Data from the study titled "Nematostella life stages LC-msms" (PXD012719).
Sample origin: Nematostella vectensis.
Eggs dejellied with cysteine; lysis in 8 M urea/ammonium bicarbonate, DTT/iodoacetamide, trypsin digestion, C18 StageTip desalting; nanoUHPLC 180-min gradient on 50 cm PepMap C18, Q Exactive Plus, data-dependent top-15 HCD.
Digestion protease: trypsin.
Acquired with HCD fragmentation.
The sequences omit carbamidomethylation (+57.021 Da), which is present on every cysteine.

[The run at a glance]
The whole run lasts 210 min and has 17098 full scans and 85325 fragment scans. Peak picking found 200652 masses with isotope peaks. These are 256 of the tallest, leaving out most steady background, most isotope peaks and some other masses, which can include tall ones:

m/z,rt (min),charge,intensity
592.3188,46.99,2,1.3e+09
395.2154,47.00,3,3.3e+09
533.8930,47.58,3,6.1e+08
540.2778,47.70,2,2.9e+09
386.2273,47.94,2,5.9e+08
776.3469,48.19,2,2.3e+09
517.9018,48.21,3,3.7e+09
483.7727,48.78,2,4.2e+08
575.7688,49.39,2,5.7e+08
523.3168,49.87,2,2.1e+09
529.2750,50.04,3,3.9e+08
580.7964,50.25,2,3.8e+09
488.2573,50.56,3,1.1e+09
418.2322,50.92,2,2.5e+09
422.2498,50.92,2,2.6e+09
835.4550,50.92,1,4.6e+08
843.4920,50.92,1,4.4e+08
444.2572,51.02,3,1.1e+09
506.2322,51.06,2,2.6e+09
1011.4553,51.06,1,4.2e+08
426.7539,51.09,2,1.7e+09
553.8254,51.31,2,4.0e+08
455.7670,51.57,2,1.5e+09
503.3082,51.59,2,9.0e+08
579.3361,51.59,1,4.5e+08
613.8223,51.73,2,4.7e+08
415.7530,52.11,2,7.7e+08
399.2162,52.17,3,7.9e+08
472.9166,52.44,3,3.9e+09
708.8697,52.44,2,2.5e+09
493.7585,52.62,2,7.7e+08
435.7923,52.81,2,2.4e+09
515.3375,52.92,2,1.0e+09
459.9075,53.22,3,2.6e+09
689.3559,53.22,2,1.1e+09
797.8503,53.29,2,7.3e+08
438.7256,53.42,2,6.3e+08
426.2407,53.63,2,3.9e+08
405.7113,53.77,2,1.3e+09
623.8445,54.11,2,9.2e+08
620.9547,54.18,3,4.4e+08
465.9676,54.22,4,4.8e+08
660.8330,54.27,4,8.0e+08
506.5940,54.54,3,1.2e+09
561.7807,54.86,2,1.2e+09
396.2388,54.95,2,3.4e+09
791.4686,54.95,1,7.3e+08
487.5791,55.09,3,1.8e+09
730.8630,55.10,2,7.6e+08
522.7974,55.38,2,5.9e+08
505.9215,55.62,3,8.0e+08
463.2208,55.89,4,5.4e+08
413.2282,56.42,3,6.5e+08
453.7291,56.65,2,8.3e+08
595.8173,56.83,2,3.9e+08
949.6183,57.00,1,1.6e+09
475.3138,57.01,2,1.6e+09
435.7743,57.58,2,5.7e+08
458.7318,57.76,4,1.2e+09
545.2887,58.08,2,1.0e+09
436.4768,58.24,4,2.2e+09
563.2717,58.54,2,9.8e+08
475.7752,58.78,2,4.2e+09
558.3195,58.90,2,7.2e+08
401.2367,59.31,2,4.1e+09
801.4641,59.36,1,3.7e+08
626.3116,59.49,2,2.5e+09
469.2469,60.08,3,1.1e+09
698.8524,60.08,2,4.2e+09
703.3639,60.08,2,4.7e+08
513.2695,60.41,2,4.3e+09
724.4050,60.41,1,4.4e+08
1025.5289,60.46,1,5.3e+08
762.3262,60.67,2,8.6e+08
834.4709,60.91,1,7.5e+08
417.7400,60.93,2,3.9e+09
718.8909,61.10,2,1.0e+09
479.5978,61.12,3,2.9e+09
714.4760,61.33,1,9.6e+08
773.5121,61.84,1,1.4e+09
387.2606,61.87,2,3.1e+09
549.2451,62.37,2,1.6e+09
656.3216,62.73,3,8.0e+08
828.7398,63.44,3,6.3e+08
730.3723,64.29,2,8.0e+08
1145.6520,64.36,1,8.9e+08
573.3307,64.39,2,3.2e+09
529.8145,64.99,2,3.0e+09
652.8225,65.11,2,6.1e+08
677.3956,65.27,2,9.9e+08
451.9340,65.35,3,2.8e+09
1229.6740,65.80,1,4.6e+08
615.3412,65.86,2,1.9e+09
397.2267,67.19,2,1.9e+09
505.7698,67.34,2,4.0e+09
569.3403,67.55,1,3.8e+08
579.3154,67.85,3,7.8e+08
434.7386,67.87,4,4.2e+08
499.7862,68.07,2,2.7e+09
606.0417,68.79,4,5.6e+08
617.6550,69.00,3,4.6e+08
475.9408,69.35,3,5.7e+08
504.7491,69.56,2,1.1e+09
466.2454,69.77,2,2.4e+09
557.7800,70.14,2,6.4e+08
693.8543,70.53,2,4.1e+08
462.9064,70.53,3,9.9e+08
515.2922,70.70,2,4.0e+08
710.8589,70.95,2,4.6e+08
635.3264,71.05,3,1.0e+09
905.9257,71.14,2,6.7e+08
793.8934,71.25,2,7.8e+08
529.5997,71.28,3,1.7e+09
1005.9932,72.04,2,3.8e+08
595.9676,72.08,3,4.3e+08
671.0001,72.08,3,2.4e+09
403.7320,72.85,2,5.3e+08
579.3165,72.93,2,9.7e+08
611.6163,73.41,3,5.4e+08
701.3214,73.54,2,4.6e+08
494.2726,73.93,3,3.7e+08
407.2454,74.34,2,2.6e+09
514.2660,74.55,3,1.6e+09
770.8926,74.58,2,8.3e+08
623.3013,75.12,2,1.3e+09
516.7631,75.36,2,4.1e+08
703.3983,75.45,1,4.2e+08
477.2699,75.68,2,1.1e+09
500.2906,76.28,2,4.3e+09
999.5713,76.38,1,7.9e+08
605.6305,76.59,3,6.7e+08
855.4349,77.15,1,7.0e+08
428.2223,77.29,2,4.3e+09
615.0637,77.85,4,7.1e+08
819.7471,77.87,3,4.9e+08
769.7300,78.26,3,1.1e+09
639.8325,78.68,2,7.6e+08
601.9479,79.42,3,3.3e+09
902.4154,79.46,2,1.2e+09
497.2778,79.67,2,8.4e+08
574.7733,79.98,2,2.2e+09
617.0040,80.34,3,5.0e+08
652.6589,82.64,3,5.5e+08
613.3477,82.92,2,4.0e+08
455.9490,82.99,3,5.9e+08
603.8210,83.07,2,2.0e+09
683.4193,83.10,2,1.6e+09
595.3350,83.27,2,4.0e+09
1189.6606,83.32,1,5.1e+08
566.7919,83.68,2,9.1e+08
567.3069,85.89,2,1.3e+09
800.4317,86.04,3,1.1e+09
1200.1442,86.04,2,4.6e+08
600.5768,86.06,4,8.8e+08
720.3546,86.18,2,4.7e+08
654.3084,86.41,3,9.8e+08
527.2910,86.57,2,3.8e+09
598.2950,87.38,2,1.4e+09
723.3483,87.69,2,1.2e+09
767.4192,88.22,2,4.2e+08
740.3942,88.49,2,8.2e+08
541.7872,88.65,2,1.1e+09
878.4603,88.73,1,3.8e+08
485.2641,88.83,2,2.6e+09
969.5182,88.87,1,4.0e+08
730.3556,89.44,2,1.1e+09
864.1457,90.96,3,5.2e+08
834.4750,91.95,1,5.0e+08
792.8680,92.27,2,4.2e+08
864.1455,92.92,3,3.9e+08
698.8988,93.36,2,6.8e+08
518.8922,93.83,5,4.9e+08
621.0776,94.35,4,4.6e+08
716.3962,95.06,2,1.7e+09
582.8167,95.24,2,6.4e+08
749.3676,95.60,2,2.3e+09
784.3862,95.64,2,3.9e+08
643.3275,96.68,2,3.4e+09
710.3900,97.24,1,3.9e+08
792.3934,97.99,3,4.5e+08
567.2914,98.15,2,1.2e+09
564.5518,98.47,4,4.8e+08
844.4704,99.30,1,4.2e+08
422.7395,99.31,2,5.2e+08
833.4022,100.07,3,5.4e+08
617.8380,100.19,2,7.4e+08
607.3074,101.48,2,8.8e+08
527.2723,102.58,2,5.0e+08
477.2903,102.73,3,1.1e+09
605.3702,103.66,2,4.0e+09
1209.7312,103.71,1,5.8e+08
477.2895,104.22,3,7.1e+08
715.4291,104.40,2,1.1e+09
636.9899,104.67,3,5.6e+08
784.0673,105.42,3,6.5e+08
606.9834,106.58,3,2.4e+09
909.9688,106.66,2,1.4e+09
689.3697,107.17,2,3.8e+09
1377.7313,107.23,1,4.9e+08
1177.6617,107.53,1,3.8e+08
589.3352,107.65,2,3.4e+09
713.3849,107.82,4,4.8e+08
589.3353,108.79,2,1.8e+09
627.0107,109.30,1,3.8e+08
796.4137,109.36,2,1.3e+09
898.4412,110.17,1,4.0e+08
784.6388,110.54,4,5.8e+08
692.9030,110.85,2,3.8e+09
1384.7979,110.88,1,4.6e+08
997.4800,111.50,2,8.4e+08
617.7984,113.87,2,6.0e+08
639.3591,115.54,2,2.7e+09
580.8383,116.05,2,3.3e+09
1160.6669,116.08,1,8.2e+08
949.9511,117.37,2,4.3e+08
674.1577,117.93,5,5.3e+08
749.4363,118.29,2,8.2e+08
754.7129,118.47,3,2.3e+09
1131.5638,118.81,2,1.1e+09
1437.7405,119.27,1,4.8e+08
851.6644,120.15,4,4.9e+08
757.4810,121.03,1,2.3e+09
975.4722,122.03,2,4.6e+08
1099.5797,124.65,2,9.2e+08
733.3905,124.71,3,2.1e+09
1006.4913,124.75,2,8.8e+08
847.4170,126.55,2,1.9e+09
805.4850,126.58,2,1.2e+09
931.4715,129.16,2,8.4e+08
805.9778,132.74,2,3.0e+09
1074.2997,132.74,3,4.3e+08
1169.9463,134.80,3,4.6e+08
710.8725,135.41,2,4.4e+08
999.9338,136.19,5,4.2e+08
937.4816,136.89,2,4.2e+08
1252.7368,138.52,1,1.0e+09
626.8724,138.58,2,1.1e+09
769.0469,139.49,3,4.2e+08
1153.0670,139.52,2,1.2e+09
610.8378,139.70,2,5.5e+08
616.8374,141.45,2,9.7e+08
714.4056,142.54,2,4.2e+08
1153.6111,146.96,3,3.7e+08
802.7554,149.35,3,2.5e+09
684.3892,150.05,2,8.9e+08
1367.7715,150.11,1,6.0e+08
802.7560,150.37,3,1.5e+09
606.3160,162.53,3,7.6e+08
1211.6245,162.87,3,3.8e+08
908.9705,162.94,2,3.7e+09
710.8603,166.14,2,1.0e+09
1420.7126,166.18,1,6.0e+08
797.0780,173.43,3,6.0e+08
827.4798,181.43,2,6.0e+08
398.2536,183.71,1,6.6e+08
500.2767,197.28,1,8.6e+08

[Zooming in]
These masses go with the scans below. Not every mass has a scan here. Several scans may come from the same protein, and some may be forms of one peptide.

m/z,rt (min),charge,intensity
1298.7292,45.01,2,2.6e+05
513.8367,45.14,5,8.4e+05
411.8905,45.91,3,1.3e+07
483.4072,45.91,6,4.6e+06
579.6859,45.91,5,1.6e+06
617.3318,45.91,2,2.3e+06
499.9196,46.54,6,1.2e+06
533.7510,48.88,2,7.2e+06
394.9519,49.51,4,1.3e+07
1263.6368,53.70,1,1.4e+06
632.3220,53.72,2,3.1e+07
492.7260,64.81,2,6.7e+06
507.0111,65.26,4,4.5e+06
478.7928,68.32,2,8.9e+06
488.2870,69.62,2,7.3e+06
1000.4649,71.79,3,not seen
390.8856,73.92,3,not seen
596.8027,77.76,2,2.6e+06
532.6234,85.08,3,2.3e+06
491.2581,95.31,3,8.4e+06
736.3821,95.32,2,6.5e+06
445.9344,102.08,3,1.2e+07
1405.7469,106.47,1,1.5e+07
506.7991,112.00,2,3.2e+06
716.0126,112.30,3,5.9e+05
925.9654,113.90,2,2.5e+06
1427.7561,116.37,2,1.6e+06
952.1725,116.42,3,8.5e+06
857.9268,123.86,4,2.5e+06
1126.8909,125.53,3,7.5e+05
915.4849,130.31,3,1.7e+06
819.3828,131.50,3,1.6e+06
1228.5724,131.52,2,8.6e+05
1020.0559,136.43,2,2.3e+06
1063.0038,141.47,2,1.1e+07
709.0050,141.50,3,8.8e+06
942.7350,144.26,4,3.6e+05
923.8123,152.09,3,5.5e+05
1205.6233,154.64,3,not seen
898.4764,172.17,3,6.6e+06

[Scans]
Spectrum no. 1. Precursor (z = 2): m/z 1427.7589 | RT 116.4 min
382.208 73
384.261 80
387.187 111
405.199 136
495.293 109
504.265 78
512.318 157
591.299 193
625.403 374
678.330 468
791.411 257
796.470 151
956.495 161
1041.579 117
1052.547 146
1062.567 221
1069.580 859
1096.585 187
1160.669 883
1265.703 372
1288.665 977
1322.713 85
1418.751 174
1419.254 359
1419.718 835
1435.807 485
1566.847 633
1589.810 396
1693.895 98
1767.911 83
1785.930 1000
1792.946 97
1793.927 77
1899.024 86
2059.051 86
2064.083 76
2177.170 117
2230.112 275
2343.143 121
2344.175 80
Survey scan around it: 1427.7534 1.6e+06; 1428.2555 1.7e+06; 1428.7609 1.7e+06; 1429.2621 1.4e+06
Assignment: KAALQIGNCLPVGIMPEGTIISSVEEK
Confidence: high
From: Large ribosomal subunit protein uL2 (NEMVEDRAFT_v1g234970, A7S5T9)
Fragment assignments: 1785.93: y17; 1288.67: y12; 1069.58: b10; 1419.72: y13; 1566.85: b15; 1435.81: b14; 678.33: y6; 1589.81: y15; 625.40: b6; 1265.70: b12; 1419.25: p-NH3++; 2230.11: y21; 791.41: y7; 1062.57: y10; 591.30: y5; 1418.75: p-H2O++; 956.50: b9; 512.32: b5; 796.47: b8; 1052.55: b10-NH3; 405.20: y3; 2177.17: b21; 387.19: y3-H2O; 495.29: b5-NH3; 1792.95: b17; 2059.05: y19; 1899.02: y18; 1322.71: b13; 1767.91: y17-H2O; 384.26: b4; 504.27: y4; 2064.08: b20

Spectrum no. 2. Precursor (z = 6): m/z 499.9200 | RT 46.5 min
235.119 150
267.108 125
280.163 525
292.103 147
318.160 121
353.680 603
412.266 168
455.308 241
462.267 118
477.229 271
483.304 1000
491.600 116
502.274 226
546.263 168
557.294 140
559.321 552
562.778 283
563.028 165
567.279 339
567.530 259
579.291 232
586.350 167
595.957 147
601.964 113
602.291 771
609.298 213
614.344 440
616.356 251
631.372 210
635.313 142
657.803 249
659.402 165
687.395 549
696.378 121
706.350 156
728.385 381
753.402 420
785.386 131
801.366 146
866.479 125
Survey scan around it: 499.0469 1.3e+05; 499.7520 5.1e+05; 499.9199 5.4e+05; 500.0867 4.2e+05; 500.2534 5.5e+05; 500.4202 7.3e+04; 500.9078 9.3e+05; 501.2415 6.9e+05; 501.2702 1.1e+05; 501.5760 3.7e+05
Assignment: VRGVAMNPVEHPHGGGNH(+15.99)QHIGHPSTVR selected as M+1
Confidence: low
Not ruled out: VRGVAMNPVEHPHGGGNHQH(+15.99)IGHPSTVR selected as M+1 (very low); VRGVAMNP(+15.99)VEHPHGGGNHQHIGHPSTVR selected as M+1 (very low); VRGVAMNPVEHP(+15.99)HGGGNHQHIGHPSTVR selected as M+1 (very low)
From: Large ribosomal subunit protein uL2 (NEMVEDRAFT_v1g234970, A7S5T9), if the peptide is right
Fragment assignments (best match): 483.30: b5; 559.32: y5; 280.16: y5++; 614.34: b6; 753.40: y7; 728.39: b7; 455.31: a5; 502.27: y9++; 412.27: b4; 586.35: a6; 235.12: internal HP; 557.29: y10-H2O++; 785.39: y15++; 866.48: y8; 267.11: internal EH; 696.38: y6; 462.27: y4; 601.96: y17+++

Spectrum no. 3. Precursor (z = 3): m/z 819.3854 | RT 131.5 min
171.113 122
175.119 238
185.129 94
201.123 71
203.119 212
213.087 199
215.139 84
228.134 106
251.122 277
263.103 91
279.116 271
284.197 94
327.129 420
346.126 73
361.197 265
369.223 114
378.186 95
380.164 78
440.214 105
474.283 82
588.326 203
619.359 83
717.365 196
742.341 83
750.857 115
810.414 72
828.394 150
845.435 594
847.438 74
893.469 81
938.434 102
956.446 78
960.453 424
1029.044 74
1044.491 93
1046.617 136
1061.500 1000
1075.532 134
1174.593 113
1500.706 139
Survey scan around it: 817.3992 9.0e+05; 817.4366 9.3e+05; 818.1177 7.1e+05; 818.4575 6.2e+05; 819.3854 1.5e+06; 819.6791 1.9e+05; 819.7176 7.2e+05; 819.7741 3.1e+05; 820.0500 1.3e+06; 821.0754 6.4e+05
Assignment: FMVQTMFAPDNITDQENLWR
Confidence: high
From: MSP domain-containing protein (NEMVEDRAFT_v1g111113, A7SAN7)
Fragment assignments: 1061.50: y8; 845.44: y6; 960.45: y7; 327.13: internal PDN; 251.12: a2; 279.12: b2; 361.20: y2; 175.12: y1; 588.33: y4; 213.09: internal PD; 717.37: y5; 828.39: y6-NH3; 1500.71: y12; 750.86: y12++; 1174.59: y9; 228.13: internal VQ; 440.21: internal PDNI; 938.43: b8-H2O; 378.19: b3; 1044.49: y8-NH3; 215.14: internal IT; 742.34: y12-NH3++; 474.28: y3; 956.45: b8; 380.16: internal TMF

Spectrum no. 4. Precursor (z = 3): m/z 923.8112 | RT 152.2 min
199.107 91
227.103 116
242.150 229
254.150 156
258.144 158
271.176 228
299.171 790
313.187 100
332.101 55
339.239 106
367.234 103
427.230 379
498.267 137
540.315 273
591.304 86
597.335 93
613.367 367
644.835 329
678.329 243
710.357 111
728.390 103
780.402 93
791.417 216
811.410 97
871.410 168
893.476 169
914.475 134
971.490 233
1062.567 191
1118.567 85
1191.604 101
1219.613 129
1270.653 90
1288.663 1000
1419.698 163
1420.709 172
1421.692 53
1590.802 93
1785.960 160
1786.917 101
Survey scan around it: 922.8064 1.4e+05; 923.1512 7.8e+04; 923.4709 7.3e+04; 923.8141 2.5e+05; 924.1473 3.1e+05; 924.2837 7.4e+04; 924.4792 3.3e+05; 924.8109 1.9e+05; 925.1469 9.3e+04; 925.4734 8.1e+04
Against scan 1, this peptide measures about 85.09 Da lighter. Recurring here: that scan's y5, y6, y7, y10, y12 and y13. Moved by the same mass: scan 1's b4 to 299.17 (b3 here), b5 to 427.23 (b4 here), b6 to 540.32 (b5 here), b9 to 871.41 (b8 here).
Assignment: (+43.01)-AALQIGNCLPVGIMPEGTIISSVEEK
Confidence: fairly high
From: Large ribosomal subunit protein uL2 (NEMVEDRAFT_v1g234970, A7S5T9)
Fragment assignments: 1288.66: y12; 299.17: b3; 427.23: b4; 644.84: y12++; 540.32: b5; 678.33: y6; 242.15: internal LQ; 271.18: a3; 791.42: y7; 1062.57: y10; 1420.71: y13 M+1; 893.48: y17++; 871.41: b8; 1419.70: y13; 258.14: y2-H2O; 254.15: internal PVG; 1219.61: b12-H2O; 227.10: internal PE; 710.36: y13++; 367.23: internal LPVG; 1191.60: y11; 313.19: internal ALQ; 597.34: b6; 199.11: internal PE-CO; 1270.65: y12-H2O; 591.30: y5; 332.10: internal GNC

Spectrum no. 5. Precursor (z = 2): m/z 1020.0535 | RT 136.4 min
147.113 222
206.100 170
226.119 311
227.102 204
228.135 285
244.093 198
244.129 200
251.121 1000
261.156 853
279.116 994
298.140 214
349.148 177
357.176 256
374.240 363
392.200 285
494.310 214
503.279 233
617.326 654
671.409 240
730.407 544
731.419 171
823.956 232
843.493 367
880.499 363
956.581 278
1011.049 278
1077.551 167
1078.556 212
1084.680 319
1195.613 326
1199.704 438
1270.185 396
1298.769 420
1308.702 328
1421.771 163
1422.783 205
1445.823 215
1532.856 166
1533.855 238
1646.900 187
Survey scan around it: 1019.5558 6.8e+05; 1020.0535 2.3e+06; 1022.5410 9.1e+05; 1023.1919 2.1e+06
Assignment: MFLNSFVDKLIINELNK selected as M+1
Confidence: high
From: Bactericidal permeability-increasing protein (NEMVEDRAFT_v1g170435, A7SGM5)
Fragment assignments: 251.12: a2; 279.12: b2; 261.16: y2; 617.33: y5; 730.41: y6; 1199.70: y10; 1298.77: y11; 843.49: y7; 374.24: y3; 880.50: y15++; 1308.70: b11; 1195.61: b10; 1084.68: y9; 228.14: internal LN; 392.20: b3; 956.58: y8; 1011.05: p-NH3++; 357.18: internal INE; 1533.86: y13 M+1; 503.28: y4; 823.96: y14++; 147.11: y1; 1445.82: y12; 1422.78: b12 M+1; 244.13: y2-NH3; 244.09: internal NE; 1646.90: y14; 349.15: internal NSF; 1532.86: y13; 1421.77: b12

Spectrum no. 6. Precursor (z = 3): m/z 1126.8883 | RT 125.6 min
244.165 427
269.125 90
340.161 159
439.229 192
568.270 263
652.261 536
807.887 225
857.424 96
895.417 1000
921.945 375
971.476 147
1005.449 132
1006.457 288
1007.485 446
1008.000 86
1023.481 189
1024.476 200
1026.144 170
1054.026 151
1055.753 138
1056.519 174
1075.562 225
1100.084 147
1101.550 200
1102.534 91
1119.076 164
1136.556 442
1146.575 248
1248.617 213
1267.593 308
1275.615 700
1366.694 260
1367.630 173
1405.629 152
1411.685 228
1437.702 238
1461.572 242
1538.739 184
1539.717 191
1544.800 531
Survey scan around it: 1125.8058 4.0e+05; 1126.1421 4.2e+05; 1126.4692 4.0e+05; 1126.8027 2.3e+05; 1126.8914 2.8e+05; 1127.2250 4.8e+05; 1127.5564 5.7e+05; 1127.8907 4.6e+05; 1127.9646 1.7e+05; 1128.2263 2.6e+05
Assignment: YCVRPNSGIVEPNGAVEVAVMLQPFEYDPK
Confidence: fairly high
From: MSP domain-containing protein (NEMVEDRAFT_v1g111113, A7SAN7)
Fragment assignments: 895.42: y7; 1275.62: b11; 652.26: internal PFEYD; 1136.56: y9; 244.17: y2; 921.95: b17++; 1267.59: y10; 1006.46: y8-NH3; 568.27: internal PNGAVE; 1366.69: y11; 1146.58: b10; 1437.70: y12; 807.89: b15++; 1024.48: y8 M+1; 439.23: internal PNGAV; 1023.48: y8; 1056.52: b20++; 340.16: internal PNGA; 971.48: b18++; 1005.45: y8-H2O; 857.42: b16++; 269.13: internal PNG

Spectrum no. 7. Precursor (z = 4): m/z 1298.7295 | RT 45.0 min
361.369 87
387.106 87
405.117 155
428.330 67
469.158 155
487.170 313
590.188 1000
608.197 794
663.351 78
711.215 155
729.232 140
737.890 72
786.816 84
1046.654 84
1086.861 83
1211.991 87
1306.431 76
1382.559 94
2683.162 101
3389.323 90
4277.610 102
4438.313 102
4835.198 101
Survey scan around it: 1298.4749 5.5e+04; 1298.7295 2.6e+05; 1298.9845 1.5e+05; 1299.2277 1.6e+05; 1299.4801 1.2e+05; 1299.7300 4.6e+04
Assignment: no reliable match

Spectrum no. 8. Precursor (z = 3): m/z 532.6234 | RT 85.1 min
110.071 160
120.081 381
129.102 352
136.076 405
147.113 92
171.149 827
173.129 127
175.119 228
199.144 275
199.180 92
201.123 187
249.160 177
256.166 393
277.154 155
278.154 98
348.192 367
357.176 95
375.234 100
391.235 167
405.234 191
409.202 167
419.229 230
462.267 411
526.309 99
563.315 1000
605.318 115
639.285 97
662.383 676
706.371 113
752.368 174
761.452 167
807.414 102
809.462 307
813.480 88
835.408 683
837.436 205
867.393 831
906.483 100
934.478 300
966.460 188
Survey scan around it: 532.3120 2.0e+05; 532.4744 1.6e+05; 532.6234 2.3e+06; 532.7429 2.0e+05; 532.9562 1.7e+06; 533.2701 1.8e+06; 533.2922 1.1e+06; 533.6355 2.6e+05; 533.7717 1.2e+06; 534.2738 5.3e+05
Assignment: FRGPFTEVVTSSLR
Confidence: high
From: MSP domain-containing protein (NEMVEDRAFT_v1g111113, A7SAN7)
Fragment assignments: 563.32: y5; 835.41: b7; 662.38: y6; 462.27: y4; 120.08: immonium F; 934.48: b8; 175.12: y1; 761.45: y7; 409.20: b7-H2O++; 605.32: b5; 706.37: b6; 807.41: a7; 906.48: a8; 375.23: y3

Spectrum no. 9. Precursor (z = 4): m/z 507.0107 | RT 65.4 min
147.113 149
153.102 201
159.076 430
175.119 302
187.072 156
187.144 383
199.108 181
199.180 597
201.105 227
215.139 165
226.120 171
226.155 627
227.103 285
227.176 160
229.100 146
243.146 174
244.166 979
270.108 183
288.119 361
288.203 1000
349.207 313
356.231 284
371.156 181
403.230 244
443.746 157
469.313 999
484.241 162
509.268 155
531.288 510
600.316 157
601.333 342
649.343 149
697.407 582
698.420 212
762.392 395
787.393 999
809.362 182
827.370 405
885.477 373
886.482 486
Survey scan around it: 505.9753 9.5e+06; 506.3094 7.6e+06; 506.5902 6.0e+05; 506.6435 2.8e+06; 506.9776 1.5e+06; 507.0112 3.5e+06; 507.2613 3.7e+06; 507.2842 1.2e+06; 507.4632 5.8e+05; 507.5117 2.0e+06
Assignment: TGETLPEIEDKDPMPKPK
Confidence: fairly high
From: Uncharacterized protein (NEMVEDRAFT_v1g248322, A7T099)
Fragment assignments: 469.31: y4; 244.17: y2; 226.16: y2-H2O; 697.41: y6; 159.08: b2; 762.39: y13++; 288.12: b3; 349.21: y6++; 270.11: b3-H2O; 371.16: b4-H2O; 484.24: b5-H2O; 147.11: y1; 649.34: y11++

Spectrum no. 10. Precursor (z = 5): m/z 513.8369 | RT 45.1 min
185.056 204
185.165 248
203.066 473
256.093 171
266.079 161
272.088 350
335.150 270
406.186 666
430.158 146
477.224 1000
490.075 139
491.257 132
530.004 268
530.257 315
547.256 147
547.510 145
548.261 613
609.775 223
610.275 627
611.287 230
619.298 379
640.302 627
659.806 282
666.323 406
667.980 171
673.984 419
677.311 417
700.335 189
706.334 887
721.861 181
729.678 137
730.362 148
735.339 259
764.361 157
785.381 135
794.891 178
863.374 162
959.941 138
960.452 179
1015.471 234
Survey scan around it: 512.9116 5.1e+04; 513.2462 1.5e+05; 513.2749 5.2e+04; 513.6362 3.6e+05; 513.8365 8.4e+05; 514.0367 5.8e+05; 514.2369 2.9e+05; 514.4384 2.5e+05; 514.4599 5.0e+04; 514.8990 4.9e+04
Assignment: no confident match

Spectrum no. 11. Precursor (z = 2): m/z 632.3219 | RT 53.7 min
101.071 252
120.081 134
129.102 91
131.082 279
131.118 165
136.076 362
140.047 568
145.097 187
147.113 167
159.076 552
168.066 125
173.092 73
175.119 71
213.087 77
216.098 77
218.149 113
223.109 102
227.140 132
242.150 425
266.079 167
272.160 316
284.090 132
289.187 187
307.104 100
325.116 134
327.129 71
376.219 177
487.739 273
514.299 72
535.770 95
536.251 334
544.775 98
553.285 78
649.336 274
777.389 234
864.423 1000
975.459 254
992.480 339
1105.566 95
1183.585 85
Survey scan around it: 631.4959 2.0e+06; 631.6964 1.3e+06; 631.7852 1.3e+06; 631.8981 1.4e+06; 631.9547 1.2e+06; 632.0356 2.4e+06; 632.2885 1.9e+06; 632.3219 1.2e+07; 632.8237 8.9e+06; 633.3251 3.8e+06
Assignment: SALQSQLCSAAK
Confidence: high
From: Bactericidal permeability-increasing protein (NEMVEDRAFT_v1g170435, A7SGM5)
Fragment assignments: 864.42: y8; 159.08: b2; 242.15: internal LQ; 992.48: y9; 536.25: y5; 272.16: b3; 131.08: a2; 649.34: y6; 487.74: y9-H2O++; 975.46: b9; 101.07: immonium Q; 777.39: y7; 289.19: y3; 376.22: y4; 147.11: y1; 218.15: y2; 544.78: y10-NH3++; 1105.57: y10; 129.10: y1-H2O; 553.29: y10++; 216.10: internal QS

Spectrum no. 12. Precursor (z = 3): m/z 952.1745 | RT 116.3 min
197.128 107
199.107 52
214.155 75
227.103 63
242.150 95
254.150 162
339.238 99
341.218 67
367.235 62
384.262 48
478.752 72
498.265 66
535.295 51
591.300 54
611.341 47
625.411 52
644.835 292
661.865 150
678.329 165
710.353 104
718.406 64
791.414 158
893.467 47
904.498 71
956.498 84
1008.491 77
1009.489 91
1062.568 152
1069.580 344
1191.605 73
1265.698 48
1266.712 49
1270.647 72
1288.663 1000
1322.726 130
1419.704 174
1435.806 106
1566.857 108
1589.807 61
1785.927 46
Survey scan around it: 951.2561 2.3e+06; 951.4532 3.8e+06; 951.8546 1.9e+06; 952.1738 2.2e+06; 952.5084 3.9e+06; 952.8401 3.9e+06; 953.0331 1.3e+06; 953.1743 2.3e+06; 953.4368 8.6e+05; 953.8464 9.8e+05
Same neutral mass as scan 1, in a different charge state and at about the same time. The peaks in common include scan 1's y5, y6, y7, y10, y12, y13, y15 and y17.
Assignment: KAALQIGNCLPVGIMPEGTIISSVEEK
Confidence: high
From: Large ribosomal subunit protein uL2 (NEMVEDRAFT_v1g234970, A7S5T9)
Fragment assignments: 1288.66: y12; 1069.58: b10; 644.84: y12++; 1419.70: y13; 678.33: y6; 254.15: b3-NH3; 791.41: y7; 1062.57: y10; 661.87: b13++; 1322.73: b13; 1566.86: b15; 197.13: internal PV; 1435.81: b14; 710.35: y13++; 242.15: internal LQ; 956.50: b9; 214.16: internal LQ-CO; 1191.61: y11; 1270.65: y12-H2O; 478.75: b9++; 904.50: y8; 718.41: b14++; 227.10: internal PE; 367.24: b4-NH3; 1589.81: y15; 591.30: y5; 199.11: internal PE-CO; 535.30: b10++; 1266.71: b12 M+1; 384.26: b4; 1265.70: b12; 611.34: internal PEGTII; 893.47: y17++; 1785.93: y17

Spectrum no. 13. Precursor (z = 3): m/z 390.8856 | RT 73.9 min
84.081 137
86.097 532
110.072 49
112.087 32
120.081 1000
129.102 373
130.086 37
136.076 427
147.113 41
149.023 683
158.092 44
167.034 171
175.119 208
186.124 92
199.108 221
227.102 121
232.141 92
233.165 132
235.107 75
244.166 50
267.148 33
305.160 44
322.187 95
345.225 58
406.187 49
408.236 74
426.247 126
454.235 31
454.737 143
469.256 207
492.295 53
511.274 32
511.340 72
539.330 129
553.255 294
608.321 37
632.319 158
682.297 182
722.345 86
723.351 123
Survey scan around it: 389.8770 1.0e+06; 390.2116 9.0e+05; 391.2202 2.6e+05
Assignment: RPATLYFFR
Confidence: high
From: phospholipase A2 (NEMVEDRAFT_v1g94443, A7RV24)
Fragment assignments: 120.08: immonium F; 86.10: immonium L/I; 136.08: immonium Y; 175.12: y1; 469.26: y3; 632.32: y4; 539.33: b5; 426.25: b4; 322.19: y2; 408.24: b4-H2O; 158.09: y1-NH3; 305.16: y2-NH3; 112.09: immonium R-NH3

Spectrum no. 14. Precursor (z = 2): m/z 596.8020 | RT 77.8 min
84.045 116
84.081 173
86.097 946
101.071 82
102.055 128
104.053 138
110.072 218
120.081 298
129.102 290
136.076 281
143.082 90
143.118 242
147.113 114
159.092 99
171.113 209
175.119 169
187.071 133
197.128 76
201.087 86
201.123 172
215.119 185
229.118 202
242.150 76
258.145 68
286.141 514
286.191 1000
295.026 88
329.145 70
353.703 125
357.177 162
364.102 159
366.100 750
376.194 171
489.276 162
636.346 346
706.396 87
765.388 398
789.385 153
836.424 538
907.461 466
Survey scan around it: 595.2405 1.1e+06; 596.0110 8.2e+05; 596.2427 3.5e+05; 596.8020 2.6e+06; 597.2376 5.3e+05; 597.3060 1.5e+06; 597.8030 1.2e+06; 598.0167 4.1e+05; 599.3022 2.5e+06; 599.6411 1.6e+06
Assignment: ADVAAEFINSR
Confidence: high
From: NEDD8-activating enzyme E1 catalytic subunit (NEMVEDRAFT_v1g103714, A7S3Z1)
Fragment assignments: 86.10: immonium L/I; 836.42: y7; 286.14: b3; 907.46: y8; 765.39: y6; 636.35: y5; 120.08: immonium F; 143.12: internal VA-CO; 171.11: internal VA; 376.19: y3; 175.12: y1; 489.28: y4; 357.18: b4; 187.07: b2; 102.06: immonium E; 84.05: immonium E-H2O; 143.08: internal AA; 201.09: internal AE; 242.15: internal VAA; 258.15: a3

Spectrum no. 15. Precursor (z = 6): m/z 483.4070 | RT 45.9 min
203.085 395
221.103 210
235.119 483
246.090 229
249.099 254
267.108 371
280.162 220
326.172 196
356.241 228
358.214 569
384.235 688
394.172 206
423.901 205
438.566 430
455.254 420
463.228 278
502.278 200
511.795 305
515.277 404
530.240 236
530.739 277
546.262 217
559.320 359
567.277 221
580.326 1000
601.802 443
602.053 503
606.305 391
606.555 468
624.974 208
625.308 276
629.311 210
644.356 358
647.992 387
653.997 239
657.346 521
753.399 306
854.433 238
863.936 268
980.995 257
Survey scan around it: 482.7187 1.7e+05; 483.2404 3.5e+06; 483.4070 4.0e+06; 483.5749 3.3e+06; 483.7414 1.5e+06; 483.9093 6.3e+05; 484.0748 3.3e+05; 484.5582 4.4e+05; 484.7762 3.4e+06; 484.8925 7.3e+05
Assignment: GVAM(+15.99)NPVEHPHGGGNHQHIGHPSTVRR selected as M+1
Confidence: low
From: Large ribosomal subunit protein uL2 (NEMVEDRAFT_v1g234970, A7S5T9), if the peptide is right
Fragment assignments: 580.33: y10++; 358.21: y6++; 455.25: y8++; 644.36: y11++; 511.80: y9++

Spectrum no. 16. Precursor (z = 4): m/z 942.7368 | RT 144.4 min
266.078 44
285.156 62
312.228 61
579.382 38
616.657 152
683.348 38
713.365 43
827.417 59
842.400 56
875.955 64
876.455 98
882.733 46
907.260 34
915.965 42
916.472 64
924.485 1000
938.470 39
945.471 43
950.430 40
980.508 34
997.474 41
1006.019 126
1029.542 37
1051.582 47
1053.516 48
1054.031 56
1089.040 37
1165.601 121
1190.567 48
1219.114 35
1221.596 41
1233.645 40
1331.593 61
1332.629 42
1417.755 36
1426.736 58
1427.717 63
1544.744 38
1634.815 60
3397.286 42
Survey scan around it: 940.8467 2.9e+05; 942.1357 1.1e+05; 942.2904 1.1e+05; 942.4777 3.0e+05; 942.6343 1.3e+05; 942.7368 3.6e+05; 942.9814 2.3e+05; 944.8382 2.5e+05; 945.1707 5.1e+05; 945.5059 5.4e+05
Assignment: IVVPGITACIECTLDLYPPQVNFPLCTIAHTPR selected as M+2
Confidence: fairly high
From: NEDD8-activating enzyme E1 catalytic subunit (NEMVEDRAFT_v1g103714, A7S3Z1)
Fragment assignments: 924.49: y16++; 616.66: y16+++; 1006.02: y17++; 1165.60: y10; 876.46: y15++ M+1; 916.47: y16-NH3++ M+1; 875.96: y15++; 312.23: b3; 827.42: y14++; 1426.74: y12; 1054.03: y18-NH3++; 915.97: y16-NH3++; 938.47: y8-NH3; 683.35: internal PPQVNF; 579.38: b6

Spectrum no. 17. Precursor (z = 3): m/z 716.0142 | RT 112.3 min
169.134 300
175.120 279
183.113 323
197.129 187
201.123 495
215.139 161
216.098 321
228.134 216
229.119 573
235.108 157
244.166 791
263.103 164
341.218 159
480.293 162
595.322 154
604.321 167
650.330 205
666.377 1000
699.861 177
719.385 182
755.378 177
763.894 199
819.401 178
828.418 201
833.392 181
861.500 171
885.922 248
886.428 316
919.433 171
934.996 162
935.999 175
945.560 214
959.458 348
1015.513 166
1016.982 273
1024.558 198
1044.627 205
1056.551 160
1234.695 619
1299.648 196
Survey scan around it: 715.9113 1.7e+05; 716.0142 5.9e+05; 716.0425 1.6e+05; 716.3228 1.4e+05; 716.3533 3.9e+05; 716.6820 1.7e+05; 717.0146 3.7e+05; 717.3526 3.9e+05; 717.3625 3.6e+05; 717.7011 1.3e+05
Assignment: LDFDEQVNEWFKDVHPK
Confidence: high
From: Hsp70-interacting protein N-terminal domain-containing protein (NEMVEDRAFT_v1g79755, A7RFM8)
Fragment assignments: 244.17: y2; 229.12: b2; 201.12: a2; 959.46: y15++; 886.43: y14++ M+1; 1016.98: y16++; 885.92: y14++; 228.13: internal QV; 650.33: y10++; 828.42: y13++; 763.89: y12++; 1299.65: y10; 819.40: y13-H2O++; 699.86: y11++; 755.38: y12-NH3++; 263.10: internal DF; 480.29: y4; 1056.55: y8; 235.11: internal DF-CO; 595.32: y5

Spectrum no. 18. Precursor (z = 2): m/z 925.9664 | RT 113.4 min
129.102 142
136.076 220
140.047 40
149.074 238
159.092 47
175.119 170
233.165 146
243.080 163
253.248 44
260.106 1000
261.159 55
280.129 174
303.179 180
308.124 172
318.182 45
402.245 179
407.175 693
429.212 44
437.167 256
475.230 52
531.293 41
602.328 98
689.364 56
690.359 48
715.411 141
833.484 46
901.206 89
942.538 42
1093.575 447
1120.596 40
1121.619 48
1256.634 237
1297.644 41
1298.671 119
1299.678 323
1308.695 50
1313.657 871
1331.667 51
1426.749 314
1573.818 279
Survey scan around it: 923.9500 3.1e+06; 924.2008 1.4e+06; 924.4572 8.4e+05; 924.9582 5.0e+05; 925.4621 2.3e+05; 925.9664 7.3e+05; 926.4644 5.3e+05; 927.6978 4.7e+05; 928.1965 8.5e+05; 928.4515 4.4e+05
Assignment: GTDPTASTTWTFSPILR
Confidence: medium
From: Trs120/TRAPPC9 fourth Ig-like domain-containing protein (NEMVEDRAFT_v1g248813, A7T860), if the peptide is right
Fragment assignments: 175.12: y1; 715.41: y6-NH3; 602.33: y10-H2O++; 1308.70: y11; 690.36: y12++; 159.09: immonium W; 833.48: y7; 1120.60: y9

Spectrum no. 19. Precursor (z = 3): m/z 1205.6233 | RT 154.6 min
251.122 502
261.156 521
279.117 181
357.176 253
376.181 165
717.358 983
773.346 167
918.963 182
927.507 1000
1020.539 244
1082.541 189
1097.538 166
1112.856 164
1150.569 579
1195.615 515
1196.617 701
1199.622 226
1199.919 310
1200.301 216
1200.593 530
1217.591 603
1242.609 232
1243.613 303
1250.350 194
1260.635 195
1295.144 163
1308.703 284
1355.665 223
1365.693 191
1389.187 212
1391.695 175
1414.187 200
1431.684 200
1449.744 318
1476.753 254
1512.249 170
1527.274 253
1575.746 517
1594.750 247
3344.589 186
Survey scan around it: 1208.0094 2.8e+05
Assignment: MFLNSFVDKLIINELNKYGDQGFPLPMIDGGK selected as M+1
Confidence: low
Not ruled out: MFLNSFVDKLIIN(+0.98)ELNKYGDQGFPLPMIDGGK (very low); MFLNSFVDKLIINELN(+0.98)KYGDQGFPLPMIDGGK (very low)
From: Bactericidal permeability-increasing protein (NEMVEDRAFT_v1g170435, A7SGM5)
Fragment assignments (best match): 927.51: y9; 717.36: y7; 1196.62: b10 M+1; 261.16: y3; 1195.62: b10; 251.12: a2; 1243.61: y12-NH3 M+1; 1308.70: b11; 357.18: internal INE; 1594.75: y15; 1242.61: y12-NH3; 1199.62: p-NH3+++; 1431.68: y14; 1082.54: b9; 918.96: y17++; 279.12: b2; 376.18: y4

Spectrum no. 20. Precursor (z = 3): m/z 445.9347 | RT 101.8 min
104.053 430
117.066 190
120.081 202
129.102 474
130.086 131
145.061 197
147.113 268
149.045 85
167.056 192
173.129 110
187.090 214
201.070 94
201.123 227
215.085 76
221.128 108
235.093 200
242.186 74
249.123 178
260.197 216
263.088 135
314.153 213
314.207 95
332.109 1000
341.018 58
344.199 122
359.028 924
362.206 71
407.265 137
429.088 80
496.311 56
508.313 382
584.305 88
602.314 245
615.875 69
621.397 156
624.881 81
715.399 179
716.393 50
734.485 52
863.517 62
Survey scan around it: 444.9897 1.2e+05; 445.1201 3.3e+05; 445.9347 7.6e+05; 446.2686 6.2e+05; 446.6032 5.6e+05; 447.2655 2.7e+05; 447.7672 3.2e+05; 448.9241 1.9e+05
Assignment: SGSLKEILTFIK
Confidence: medium
Fragment assignments: 129.10: y1-H2O; 508.31: y4; 147.11: y1; 602.31: b6; 260.20: y2; 120.08: immonium F; 145.06: b2; 117.07: a2; 715.40: b7; 621.40: y5; 407.27: y3; 130.09: y1-NH3; 344.20: internal LTF-H2O; 584.31: b6-H2O; 624.88: y11++; 242.19: y2-H2O; 362.21: internal LTF; 615.88: y11-H2O++; 863.52: y7; 496.31: y8++; 734.49: y6

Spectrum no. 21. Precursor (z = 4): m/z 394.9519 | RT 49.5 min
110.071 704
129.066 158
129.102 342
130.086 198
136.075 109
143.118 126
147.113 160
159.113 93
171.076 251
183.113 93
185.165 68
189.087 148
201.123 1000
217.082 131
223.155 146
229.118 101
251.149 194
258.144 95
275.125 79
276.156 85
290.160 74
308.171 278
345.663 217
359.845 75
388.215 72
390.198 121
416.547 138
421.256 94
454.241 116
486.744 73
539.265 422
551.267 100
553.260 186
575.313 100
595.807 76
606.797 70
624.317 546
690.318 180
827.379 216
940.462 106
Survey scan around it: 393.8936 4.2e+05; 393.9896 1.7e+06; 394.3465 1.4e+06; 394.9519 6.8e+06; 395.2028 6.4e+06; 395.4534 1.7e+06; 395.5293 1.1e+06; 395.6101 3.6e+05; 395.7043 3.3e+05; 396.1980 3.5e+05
Assignment: no reliable match

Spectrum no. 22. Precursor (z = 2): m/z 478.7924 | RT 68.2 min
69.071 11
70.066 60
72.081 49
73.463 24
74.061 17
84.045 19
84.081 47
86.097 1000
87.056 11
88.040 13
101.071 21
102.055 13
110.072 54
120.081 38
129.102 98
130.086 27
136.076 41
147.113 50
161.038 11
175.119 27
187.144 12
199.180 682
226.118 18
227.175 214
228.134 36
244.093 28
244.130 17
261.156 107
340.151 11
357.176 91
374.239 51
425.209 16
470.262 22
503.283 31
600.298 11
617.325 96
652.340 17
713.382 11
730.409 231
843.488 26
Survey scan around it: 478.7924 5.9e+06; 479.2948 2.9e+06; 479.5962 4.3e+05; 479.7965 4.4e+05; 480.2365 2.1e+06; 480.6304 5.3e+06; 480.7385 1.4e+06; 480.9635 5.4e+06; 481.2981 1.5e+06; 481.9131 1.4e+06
Assignment: LIINELNK
Confidence: high
From: Bactericidal permeability-increasing protein (NEMVEDRAFT_v1g170435, A7SGM5)
Fragment assignments: 86.10: immonium L/I; 199.18: a2; 730.41: y6; 227.18: b2; 261.16: y2; 129.10: y1-H2O; 617.33: y5; 357.18: internal INE; 374.24: y3; 147.11: y1; 84.08: immonium K-NH3; 228.13: internal IN; 503.28: y4; 244.09: internal NE; 130.09: y1-NH3; 843.49: y7; 470.26: internal IINE; 84.05: immonium E-H2O; 244.13: y2-NH3; 102.06: immonium E; 713.38: y6-NH3; 87.06: immonium N; 600.30: y5-NH3

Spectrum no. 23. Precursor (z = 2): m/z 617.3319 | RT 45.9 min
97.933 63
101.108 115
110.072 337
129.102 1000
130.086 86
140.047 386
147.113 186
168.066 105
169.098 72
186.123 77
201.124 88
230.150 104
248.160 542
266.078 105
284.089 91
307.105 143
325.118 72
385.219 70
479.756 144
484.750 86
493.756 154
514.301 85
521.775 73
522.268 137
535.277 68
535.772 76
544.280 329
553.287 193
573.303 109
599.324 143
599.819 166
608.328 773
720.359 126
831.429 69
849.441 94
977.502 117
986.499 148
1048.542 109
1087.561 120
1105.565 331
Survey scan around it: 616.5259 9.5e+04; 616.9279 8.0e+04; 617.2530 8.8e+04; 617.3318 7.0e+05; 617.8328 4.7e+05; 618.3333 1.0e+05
Assignment: KGAGSIFTSHTK
Confidence: high
From: Large ribosomal subunit protein uL2 (NEMVEDRAFT_v1g234970, A7S5T9)
Fragment assignments: 129.10: y1-H2O; 608.33: p-H2O++; 248.16: y2; 110.07: immonium H; 1105.57: y11; 544.28: b11++; 553.29: y11++; 147.11: y1; 493.76: b10++; 986.50: b10; 720.36: y6; 1087.56: b11; 977.50: y9; 101.11: a1; 1048.54: y10; 573.30: y5; 230.15: y2-H2O; 849.44: b9; 201.12: internal SI; 130.09: y1-NH3; 484.75: b10-H2O++; 514.30: b6; 186.12: b2; 535.77: b11-NH3++; 169.10: b2-NH3; 385.22: y3; 831.43: b9-H2O; 535.28: b11-H2O++

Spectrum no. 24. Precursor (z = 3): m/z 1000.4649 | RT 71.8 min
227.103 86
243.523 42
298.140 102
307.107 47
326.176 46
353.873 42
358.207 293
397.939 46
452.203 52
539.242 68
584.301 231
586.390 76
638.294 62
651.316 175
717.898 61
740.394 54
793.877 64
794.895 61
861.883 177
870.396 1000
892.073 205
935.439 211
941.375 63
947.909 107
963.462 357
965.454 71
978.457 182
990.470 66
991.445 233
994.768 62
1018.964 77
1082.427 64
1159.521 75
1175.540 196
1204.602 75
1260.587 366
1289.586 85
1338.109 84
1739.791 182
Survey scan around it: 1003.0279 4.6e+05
Assignment: LPDPPMPSQPEAPPQEENMDSKPEPNK
Confidence: fairly high
From: Hsp70-interacting protein N-terminal domain-containing protein (NEMVEDRAFT_v1g79755, A7RFM8)
Fragment assignments: 870.40: y15++; 1260.59: b12; 963.46: b9; 358.21: y3; 584.30: y5; 892.07: y24+++; 1739.79: y15; 861.88: y15-NH3++; 651.32: b6; 298.14: internal PEA; 227.10: internal PE; 1018.96: y18++; 1159.52: y10; 539.24: internal PSQPE; 638.29: internal PPMPSQ; 326.18: b3

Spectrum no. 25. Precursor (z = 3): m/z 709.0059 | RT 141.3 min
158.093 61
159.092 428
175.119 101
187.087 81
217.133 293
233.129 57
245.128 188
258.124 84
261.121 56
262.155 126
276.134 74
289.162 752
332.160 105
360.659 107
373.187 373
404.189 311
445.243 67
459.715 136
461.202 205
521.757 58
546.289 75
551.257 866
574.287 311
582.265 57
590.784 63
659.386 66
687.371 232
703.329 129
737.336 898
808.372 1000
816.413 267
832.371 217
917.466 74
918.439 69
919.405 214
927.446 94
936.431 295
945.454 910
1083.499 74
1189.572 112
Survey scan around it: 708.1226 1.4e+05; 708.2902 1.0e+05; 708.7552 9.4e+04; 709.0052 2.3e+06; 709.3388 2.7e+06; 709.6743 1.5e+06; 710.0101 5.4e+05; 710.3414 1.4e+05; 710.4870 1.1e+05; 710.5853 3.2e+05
Assignment: LPYAEIEEPFQAWFDGGR
Confidence: high
From: Counting factor associated protein D (NEMVEDRAFT_v1g185623, A7S4P4)
Fragment assignments: 808.37: y7; 945.45: b8; 737.34: y6; 551.26: y5; 289.16: y3; 159.09: immonium W; 373.19: internal PFQ; 404.19: y4; 574.29: b5; 936.43: y8; 217.13: internal PF-CO; 816.41: b7; 687.37: b6; 832.37: y14-NH3++; 919.41: y8-NH3; 461.20: internal PYAE; 245.13: internal PF; 459.72: y8-H2O++; 703.33: p-NH3+++; 1189.57: b10; 360.66: y6-NH3++; 332.16: internal PYA; 175.12: y1; 927.45: b8-H2O; 258.12: internal AW; 546.29: a5; 276.13: y5++; 1083.50: y9; 917.47: a8; 445.24: b4; 590.78: y10++; 158.09: y1-NH3; 582.27: y10-NH3++; 233.13: internal PY-CO; 261.12: internal PY

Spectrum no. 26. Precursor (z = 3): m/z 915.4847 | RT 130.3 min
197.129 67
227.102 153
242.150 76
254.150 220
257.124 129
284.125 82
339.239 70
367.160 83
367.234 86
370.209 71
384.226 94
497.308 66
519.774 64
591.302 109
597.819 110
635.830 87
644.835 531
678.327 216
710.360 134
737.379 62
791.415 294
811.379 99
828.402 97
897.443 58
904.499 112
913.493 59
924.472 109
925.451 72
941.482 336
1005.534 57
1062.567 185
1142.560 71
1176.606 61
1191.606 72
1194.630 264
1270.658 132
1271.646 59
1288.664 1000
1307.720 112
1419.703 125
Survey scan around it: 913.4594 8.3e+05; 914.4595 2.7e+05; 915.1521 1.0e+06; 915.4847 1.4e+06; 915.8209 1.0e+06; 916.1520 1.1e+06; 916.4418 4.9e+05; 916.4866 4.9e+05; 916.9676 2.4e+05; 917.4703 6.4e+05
Assignment: AALQIGNCLPVGIM(+15.99)PEGTIISSVEEK selected as M+2
Confidence: fairly high
From: Large ribosomal subunit protein uL2 (NEMVEDRAFT_v1g234970, A7S5T9)
Fragment assignments: 1288.66: y12; 644.84: y12++; 941.48: b9; 791.42: y7; 1194.63: b12; 254.15: internal PVG; 678.33: y6; 1062.57: y10; 227.10: internal PE; 1270.66: y12-H2O; 1307.72: b13; 904.50: y8; 924.47: b9-NH3; 591.30: y5; 811.38: b8-NH3; 828.40: b8; 384.23: b4; 635.83: y12-H2O++; 367.23: internal LPVG; 284.13: internal PEG; 242.15: internal LQ; 1191.61: y11; 197.13: internal PV; 497.31: b5; 1176.61: b12-H2O; 1271.65: y12-NH3; 913.49: a9; 1005.53: y9

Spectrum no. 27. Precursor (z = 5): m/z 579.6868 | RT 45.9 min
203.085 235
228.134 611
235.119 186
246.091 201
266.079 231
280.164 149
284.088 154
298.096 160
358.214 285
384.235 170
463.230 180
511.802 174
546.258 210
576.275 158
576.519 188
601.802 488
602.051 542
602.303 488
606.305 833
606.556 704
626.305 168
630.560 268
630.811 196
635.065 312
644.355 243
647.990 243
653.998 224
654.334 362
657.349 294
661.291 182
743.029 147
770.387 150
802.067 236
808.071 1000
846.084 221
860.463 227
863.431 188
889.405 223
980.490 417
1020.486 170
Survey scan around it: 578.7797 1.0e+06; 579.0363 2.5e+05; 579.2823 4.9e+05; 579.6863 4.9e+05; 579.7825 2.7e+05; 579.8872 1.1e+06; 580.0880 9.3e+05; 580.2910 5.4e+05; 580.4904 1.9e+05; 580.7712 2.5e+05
Assignment: unidentified

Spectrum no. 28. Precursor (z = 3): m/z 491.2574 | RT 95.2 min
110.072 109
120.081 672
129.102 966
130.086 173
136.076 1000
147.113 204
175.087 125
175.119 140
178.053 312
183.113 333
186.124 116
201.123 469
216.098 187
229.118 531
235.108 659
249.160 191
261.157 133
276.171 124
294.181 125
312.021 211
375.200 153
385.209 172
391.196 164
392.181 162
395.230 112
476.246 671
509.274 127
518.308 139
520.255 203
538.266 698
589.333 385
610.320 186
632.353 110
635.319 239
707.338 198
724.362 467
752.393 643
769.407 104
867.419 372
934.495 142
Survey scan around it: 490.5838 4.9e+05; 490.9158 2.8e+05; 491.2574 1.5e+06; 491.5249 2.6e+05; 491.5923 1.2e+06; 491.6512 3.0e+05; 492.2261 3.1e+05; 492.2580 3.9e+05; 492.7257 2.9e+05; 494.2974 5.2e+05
Assignment: DFKFPLNTNTFK
Confidence: high
From: Bactericidal permeability-increasing protein (NEMVEDRAFT_v1g170435, A7SGM5)
Fragment assignments: 129.10: y1-H2O; 538.27: b4; 120.08: immonium F; 235.11: a2; 724.36: y6; 635.32: b5; 147.11: y1; 520.26: b4-H2O; 707.34: y6-NH3; 610.32: y5; 130.09: y1-NH3; 391.20: b3; 934.50: y8; 509.27: y4; 294.18: y2; 276.17: y2-H2O; 395.23: y3

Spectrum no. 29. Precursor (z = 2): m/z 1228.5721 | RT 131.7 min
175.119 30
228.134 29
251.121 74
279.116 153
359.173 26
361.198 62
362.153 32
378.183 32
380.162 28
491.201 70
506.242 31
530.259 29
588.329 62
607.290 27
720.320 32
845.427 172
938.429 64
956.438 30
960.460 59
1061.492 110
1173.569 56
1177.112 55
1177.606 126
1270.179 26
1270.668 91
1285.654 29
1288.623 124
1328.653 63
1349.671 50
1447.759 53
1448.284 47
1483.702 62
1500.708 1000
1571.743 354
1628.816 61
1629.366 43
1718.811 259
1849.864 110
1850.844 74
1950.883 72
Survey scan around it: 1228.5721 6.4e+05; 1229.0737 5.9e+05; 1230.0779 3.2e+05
The same neutral mass as scan 3, at another charge and at about the same time. Recurring here: scan 3's b8, y1, y2, y4, y6, y7, y8 and y12.
Assignment: FMVQTMFAPDNITDQENLWR
Confidence: high
From: MSP domain-containing protein (NEMVEDRAFT_v1g111113, A7SAN7)
Fragment assignments: 1500.71: y12; 1571.74: y13; 1718.81: y14; 845.43: y6; 279.12: b2; 1288.62: y10; 1849.86: y15; 1061.49: y8; 251.12: a2; 1950.88: y16; 938.43: b8-H2O; 361.20: y2; 588.33: y4; 960.46: y7; 378.18: b3; 720.32: b6-H2O; 362.15: internal TMF-H2O; 506.24: b4; 175.12: y1; 956.44: b8; 228.13: internal VQ; 380.16: internal TMF; 607.29: b5; 359.17: internal MVQ

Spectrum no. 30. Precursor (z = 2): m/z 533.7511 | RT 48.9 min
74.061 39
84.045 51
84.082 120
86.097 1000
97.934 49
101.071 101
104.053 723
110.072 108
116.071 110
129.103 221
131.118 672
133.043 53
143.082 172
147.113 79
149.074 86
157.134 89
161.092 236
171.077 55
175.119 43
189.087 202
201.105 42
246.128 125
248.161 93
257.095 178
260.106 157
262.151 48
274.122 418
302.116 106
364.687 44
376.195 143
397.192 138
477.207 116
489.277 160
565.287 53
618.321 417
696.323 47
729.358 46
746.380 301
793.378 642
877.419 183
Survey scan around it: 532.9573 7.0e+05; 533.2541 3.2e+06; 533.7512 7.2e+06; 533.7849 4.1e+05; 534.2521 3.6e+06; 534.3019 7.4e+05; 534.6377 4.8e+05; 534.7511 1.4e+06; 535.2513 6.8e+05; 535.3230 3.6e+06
Assignment: ICPMSTETK
Confidence: fairly high
From: Counting factor associated protein D (NEMVEDRAFT_v1g185623, A7S4P4)
Fragment assignments: 86.10: immonium L/I; 104.05: immonium M; 793.38: y7; 274.12: b2; 161.09: internal ST-CO; 129.10: y1-H2O; 189.09: internal ST; 397.19: y7++; 246.13: a2; 84.08: immonium K-NH3; 477.21: y8++; 248.16: y2; 147.11: y1; 171.08: internal ST-H2O; 565.29: y5; 133.04: immonium C(cam); 84.05: immonium E-H2O; 696.32: y6; 74.06: immonium T

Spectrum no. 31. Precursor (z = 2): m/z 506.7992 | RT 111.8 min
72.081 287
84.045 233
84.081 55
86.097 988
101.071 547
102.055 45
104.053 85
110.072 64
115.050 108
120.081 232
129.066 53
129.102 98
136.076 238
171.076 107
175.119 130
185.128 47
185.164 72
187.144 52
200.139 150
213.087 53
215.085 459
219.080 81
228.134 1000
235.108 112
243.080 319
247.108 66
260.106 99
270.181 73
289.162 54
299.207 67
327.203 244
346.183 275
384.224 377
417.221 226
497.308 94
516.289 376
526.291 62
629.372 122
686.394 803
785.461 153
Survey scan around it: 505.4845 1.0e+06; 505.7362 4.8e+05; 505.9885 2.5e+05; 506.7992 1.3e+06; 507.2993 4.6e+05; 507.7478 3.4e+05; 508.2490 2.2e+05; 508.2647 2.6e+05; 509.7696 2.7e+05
Assignment: (+43.01)-ALVGIVAGGGR
Confidence: fairly high
From: Large ribosomal subunit protein uL2 (NEMVEDRAFT_v1g234970, A7S5T9)
Fragment assignments: 228.13: b2; 86.10: immonium L/I; 686.39: y8; 101.07: internal AG-CO; 384.22: b4; 516.29: y6; 72.08: immonium V; 346.18: y4; 327.20: b3; 417.22: y5; 785.46: y9; 200.14: a2; 175.12: y1; 629.37: y7; 115.05: b1; 497.31: b5; 270.18: internal LVG; 299.21: a3; 289.16: y3; 129.07: internal AG

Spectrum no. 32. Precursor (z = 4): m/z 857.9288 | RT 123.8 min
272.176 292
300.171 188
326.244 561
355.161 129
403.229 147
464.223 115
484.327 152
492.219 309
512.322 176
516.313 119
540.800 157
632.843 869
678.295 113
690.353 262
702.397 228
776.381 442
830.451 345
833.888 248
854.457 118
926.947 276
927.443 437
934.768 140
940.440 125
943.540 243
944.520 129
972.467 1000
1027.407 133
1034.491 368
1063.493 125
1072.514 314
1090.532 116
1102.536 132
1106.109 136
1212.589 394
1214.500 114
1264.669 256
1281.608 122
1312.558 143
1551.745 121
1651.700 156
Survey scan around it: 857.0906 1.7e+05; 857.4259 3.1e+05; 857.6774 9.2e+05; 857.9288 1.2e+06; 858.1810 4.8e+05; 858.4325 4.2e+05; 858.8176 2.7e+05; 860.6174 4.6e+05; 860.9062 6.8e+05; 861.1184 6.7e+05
Assignment: VLLWPQEHPFGNGVSVDGDDPSHIQWILDR selected as M+2
Confidence: fairly high
From: NEDD8-activating enzyme E1 catalytic subunit (NEMVEDRAFT_v1g103714, A7S3Z1)
Fragment assignments: 972.47: y26+++; 632.84: y10++; 326.24: b3; 776.38: y13++; 927.44: y16++ M+1; 1212.59: y22++; 1034.49: y27+++; 830.45: y6; 492.22: internal PQEH; 272.18: internal LW-CO; 926.95: y16++; 690.35: y11++; 1264.67: y10; 833.89: y14++; 943.54: y7; 702.40: y5; 300.17: internal LW; 512.32: b4; 540.80: y8++; 484.33: a4; 403.23: y3; 355.16: internal PQE; 1551.75: y13; 516.31: y4; 1090.53: y20++

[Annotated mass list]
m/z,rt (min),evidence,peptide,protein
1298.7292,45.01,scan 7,unknown,-
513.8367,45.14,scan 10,unknown,-
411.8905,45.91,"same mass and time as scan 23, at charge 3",KGAGSIFTSHTK,Large ribosomal subunit protein uL2 (A7S5T9)
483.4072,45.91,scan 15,GVAM(+15.99)NPVEHPHGGGNHQHIGHPSTVRR selected as M+1 (only a guess),"Large ribosomal subunit protein uL2 (A7S5T9), if the peptide is right"
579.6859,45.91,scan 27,unknown,-
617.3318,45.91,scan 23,KGAGSIFTSHTK,Large ribosomal subunit protein uL2 (A7S5T9)
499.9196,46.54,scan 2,VRGVAMNPVEHPHGGGNH(+15.99)QHIGHPSTVR selected as M+1 (uncertain),"Large ribosomal subunit protein uL2 (A7S5T9), if the peptide is right"
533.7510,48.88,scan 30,ICPMSTETK,Counting factor associated protein D (A7S4P4)
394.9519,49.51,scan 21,unknown,-
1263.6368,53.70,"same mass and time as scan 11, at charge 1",SALQSQLCSAAK,Bactericidal permeability-increasing protein (A7SGM5)
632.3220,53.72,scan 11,SALQSQLCSAAK,Bactericidal permeability-increasing protein (A7SGM5)
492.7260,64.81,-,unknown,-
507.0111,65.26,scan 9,TGETLPEIEDKDPMPKPK,Uncharacterized protein (A7T099)
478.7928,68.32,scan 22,LIINELNK,Bactericidal permeability-increasing protein (A7SGM5)
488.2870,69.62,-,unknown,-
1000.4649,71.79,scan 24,LPDPPMPSQPEAPPQEENMDSKPEPNK,Hsp70-interacting protein N-terminal domain-containing protein (A7RFM8)
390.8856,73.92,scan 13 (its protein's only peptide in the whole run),RPATLYFFR,phospholipase A2 (A7RV24) (rests on one peptide)
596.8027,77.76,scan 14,ADVAAEFINSR,NEDD8-activating enzyme E1 catalytic subunit (A7S3Z1)
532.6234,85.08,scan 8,FRGPFTEVVTSSLR,MSP domain-containing protein (A7SAN7)
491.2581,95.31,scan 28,DFKFPLNTNTFK,Bactericidal permeability-increasing protein (A7SGM5)
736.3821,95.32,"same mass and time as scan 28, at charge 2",DFKFPLNTNTFK,Bactericidal permeability-increasing protein (A7SGM5)
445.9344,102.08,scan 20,SGSLKEILTFIK (uncertain),-
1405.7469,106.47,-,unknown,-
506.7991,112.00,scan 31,(+43.01)-ALVGIVAGGGR,Large ribosomal subunit protein uL2 (A7S5T9)
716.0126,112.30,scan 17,LDFDEQVNEWFKDVHPK,Hsp70-interacting protein N-terminal domain-containing protein (A7RFM8)
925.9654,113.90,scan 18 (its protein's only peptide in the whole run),GTDPTASTTWTFSPILR (uncertain),"Trs120/TRAPPC9 fourth Ig-like domain-containing protein (A7T860), if the peptide is right (rests on one peptide)"
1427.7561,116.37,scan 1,KAALQIGNCLPVGIMPEGTIISSVEEK,Large ribosomal subunit protein uL2 (A7S5T9)
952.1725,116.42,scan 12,KAALQIGNCLPVGIMPEGTIISSVEEK,Large ribosomal subunit protein uL2 (A7S5T9)
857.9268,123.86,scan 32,VLLWPQEHPFGNGVSVDGDDPSHIQWILDR selected as M+2,NEDD8-activating enzyme E1 catalytic subunit (A7S3Z1)
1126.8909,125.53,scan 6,YCVRPNSGIVEPNGAVEVAVMLQPFEYDPK,MSP domain-containing protein (A7SAN7)
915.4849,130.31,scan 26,AALQIGNCLPVGIM(+15.99)PEGTIISSVEEK selected as M+2,Large ribosomal subunit protein uL2 (A7S5T9)
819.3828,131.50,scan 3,FMVQTMFAPDNITDQENLWR,MSP domain-containing protein (A7SAN7)
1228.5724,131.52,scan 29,FMVQTMFAPDNITDQENLWR,MSP domain-containing protein (A7SAN7)
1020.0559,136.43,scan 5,MFLNSFVDKLIINELNK selected as M+1,Bactericidal permeability-increasing protein (A7SGM5)
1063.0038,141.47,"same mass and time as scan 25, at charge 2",LPYAEIEEPFQAWFDGGR,Counting factor associated protein D (A7S4P4)
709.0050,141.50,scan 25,LPYAEIEEPFQAWFDGGR,Counting factor associated protein D (A7S4P4)
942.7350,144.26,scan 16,IVVPGITACIECTLDLYPPQVNFPLCTIAHTPR selected as M+2,NEDD8-activating enzyme E1 catalytic subunit (A7S3Z1)
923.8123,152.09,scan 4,(+43.01)-AALQIGNCLPVGIMPEGTIISSVEEK,Large ribosomal subunit protein uL2 (A7S5T9)
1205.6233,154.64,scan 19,MFLNSFVDKLIINELNKYGDQGFPLPMIDGGK selected as M+1 (uncertain),Bactericidal permeability-increasing protein (A7SGM5)
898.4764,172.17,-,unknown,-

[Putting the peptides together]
- Scans 1, 4, 12, 23, 26 and 31: 4 peptides of Large ribosomal subunit protein uL2 (NEMVEDRAFT_v1g234970, A7S5T9). These scans cover residues 10-21, 93-119 and 164-174 of its 260 residues. Scans 2 and 15 may belong here too.
- Scans 3, 6, 8 and 29: 3 peptides of MSP domain-containing protein (NEMVEDRAFT_v1g111113, A7SAN7). These scans cover residues 18-31, 52-81 and 88-107 of its 129 residues.
- Scans 5, 11, 19, 22 and 28: 5 peptides of Bactericidal permeability-increasing protein (NEMVEDRAFT_v1g170435, A7SGM5). These scans cover residues 187-198, 307-318 and 424-455 of its 500 residues.
- Scans 14, 16 and 32: 3 peptides of NEDD8-activating enzyme E1 catalytic subunit (NEMVEDRAFT_v1g103714, A7S3Z1). These scans cover residues 97-107, 185-217 and 228-257 of its 439 residues.
- Scans 17 and 24: 2 peptides of Hsp70-interacting protein N-terminal domain-containing protein (NEMVEDRAFT_v1g79755, A7RFM8). These scans cover residues 47-73 and 204-220 of its 238 residues.
- Scans 25 and 30: 2 peptides of Counting factor associated protein D (NEMVEDRAFT_v1g185623, A7S4P4). These scans cover residues 42-59 and 88-96 of its 548 residues.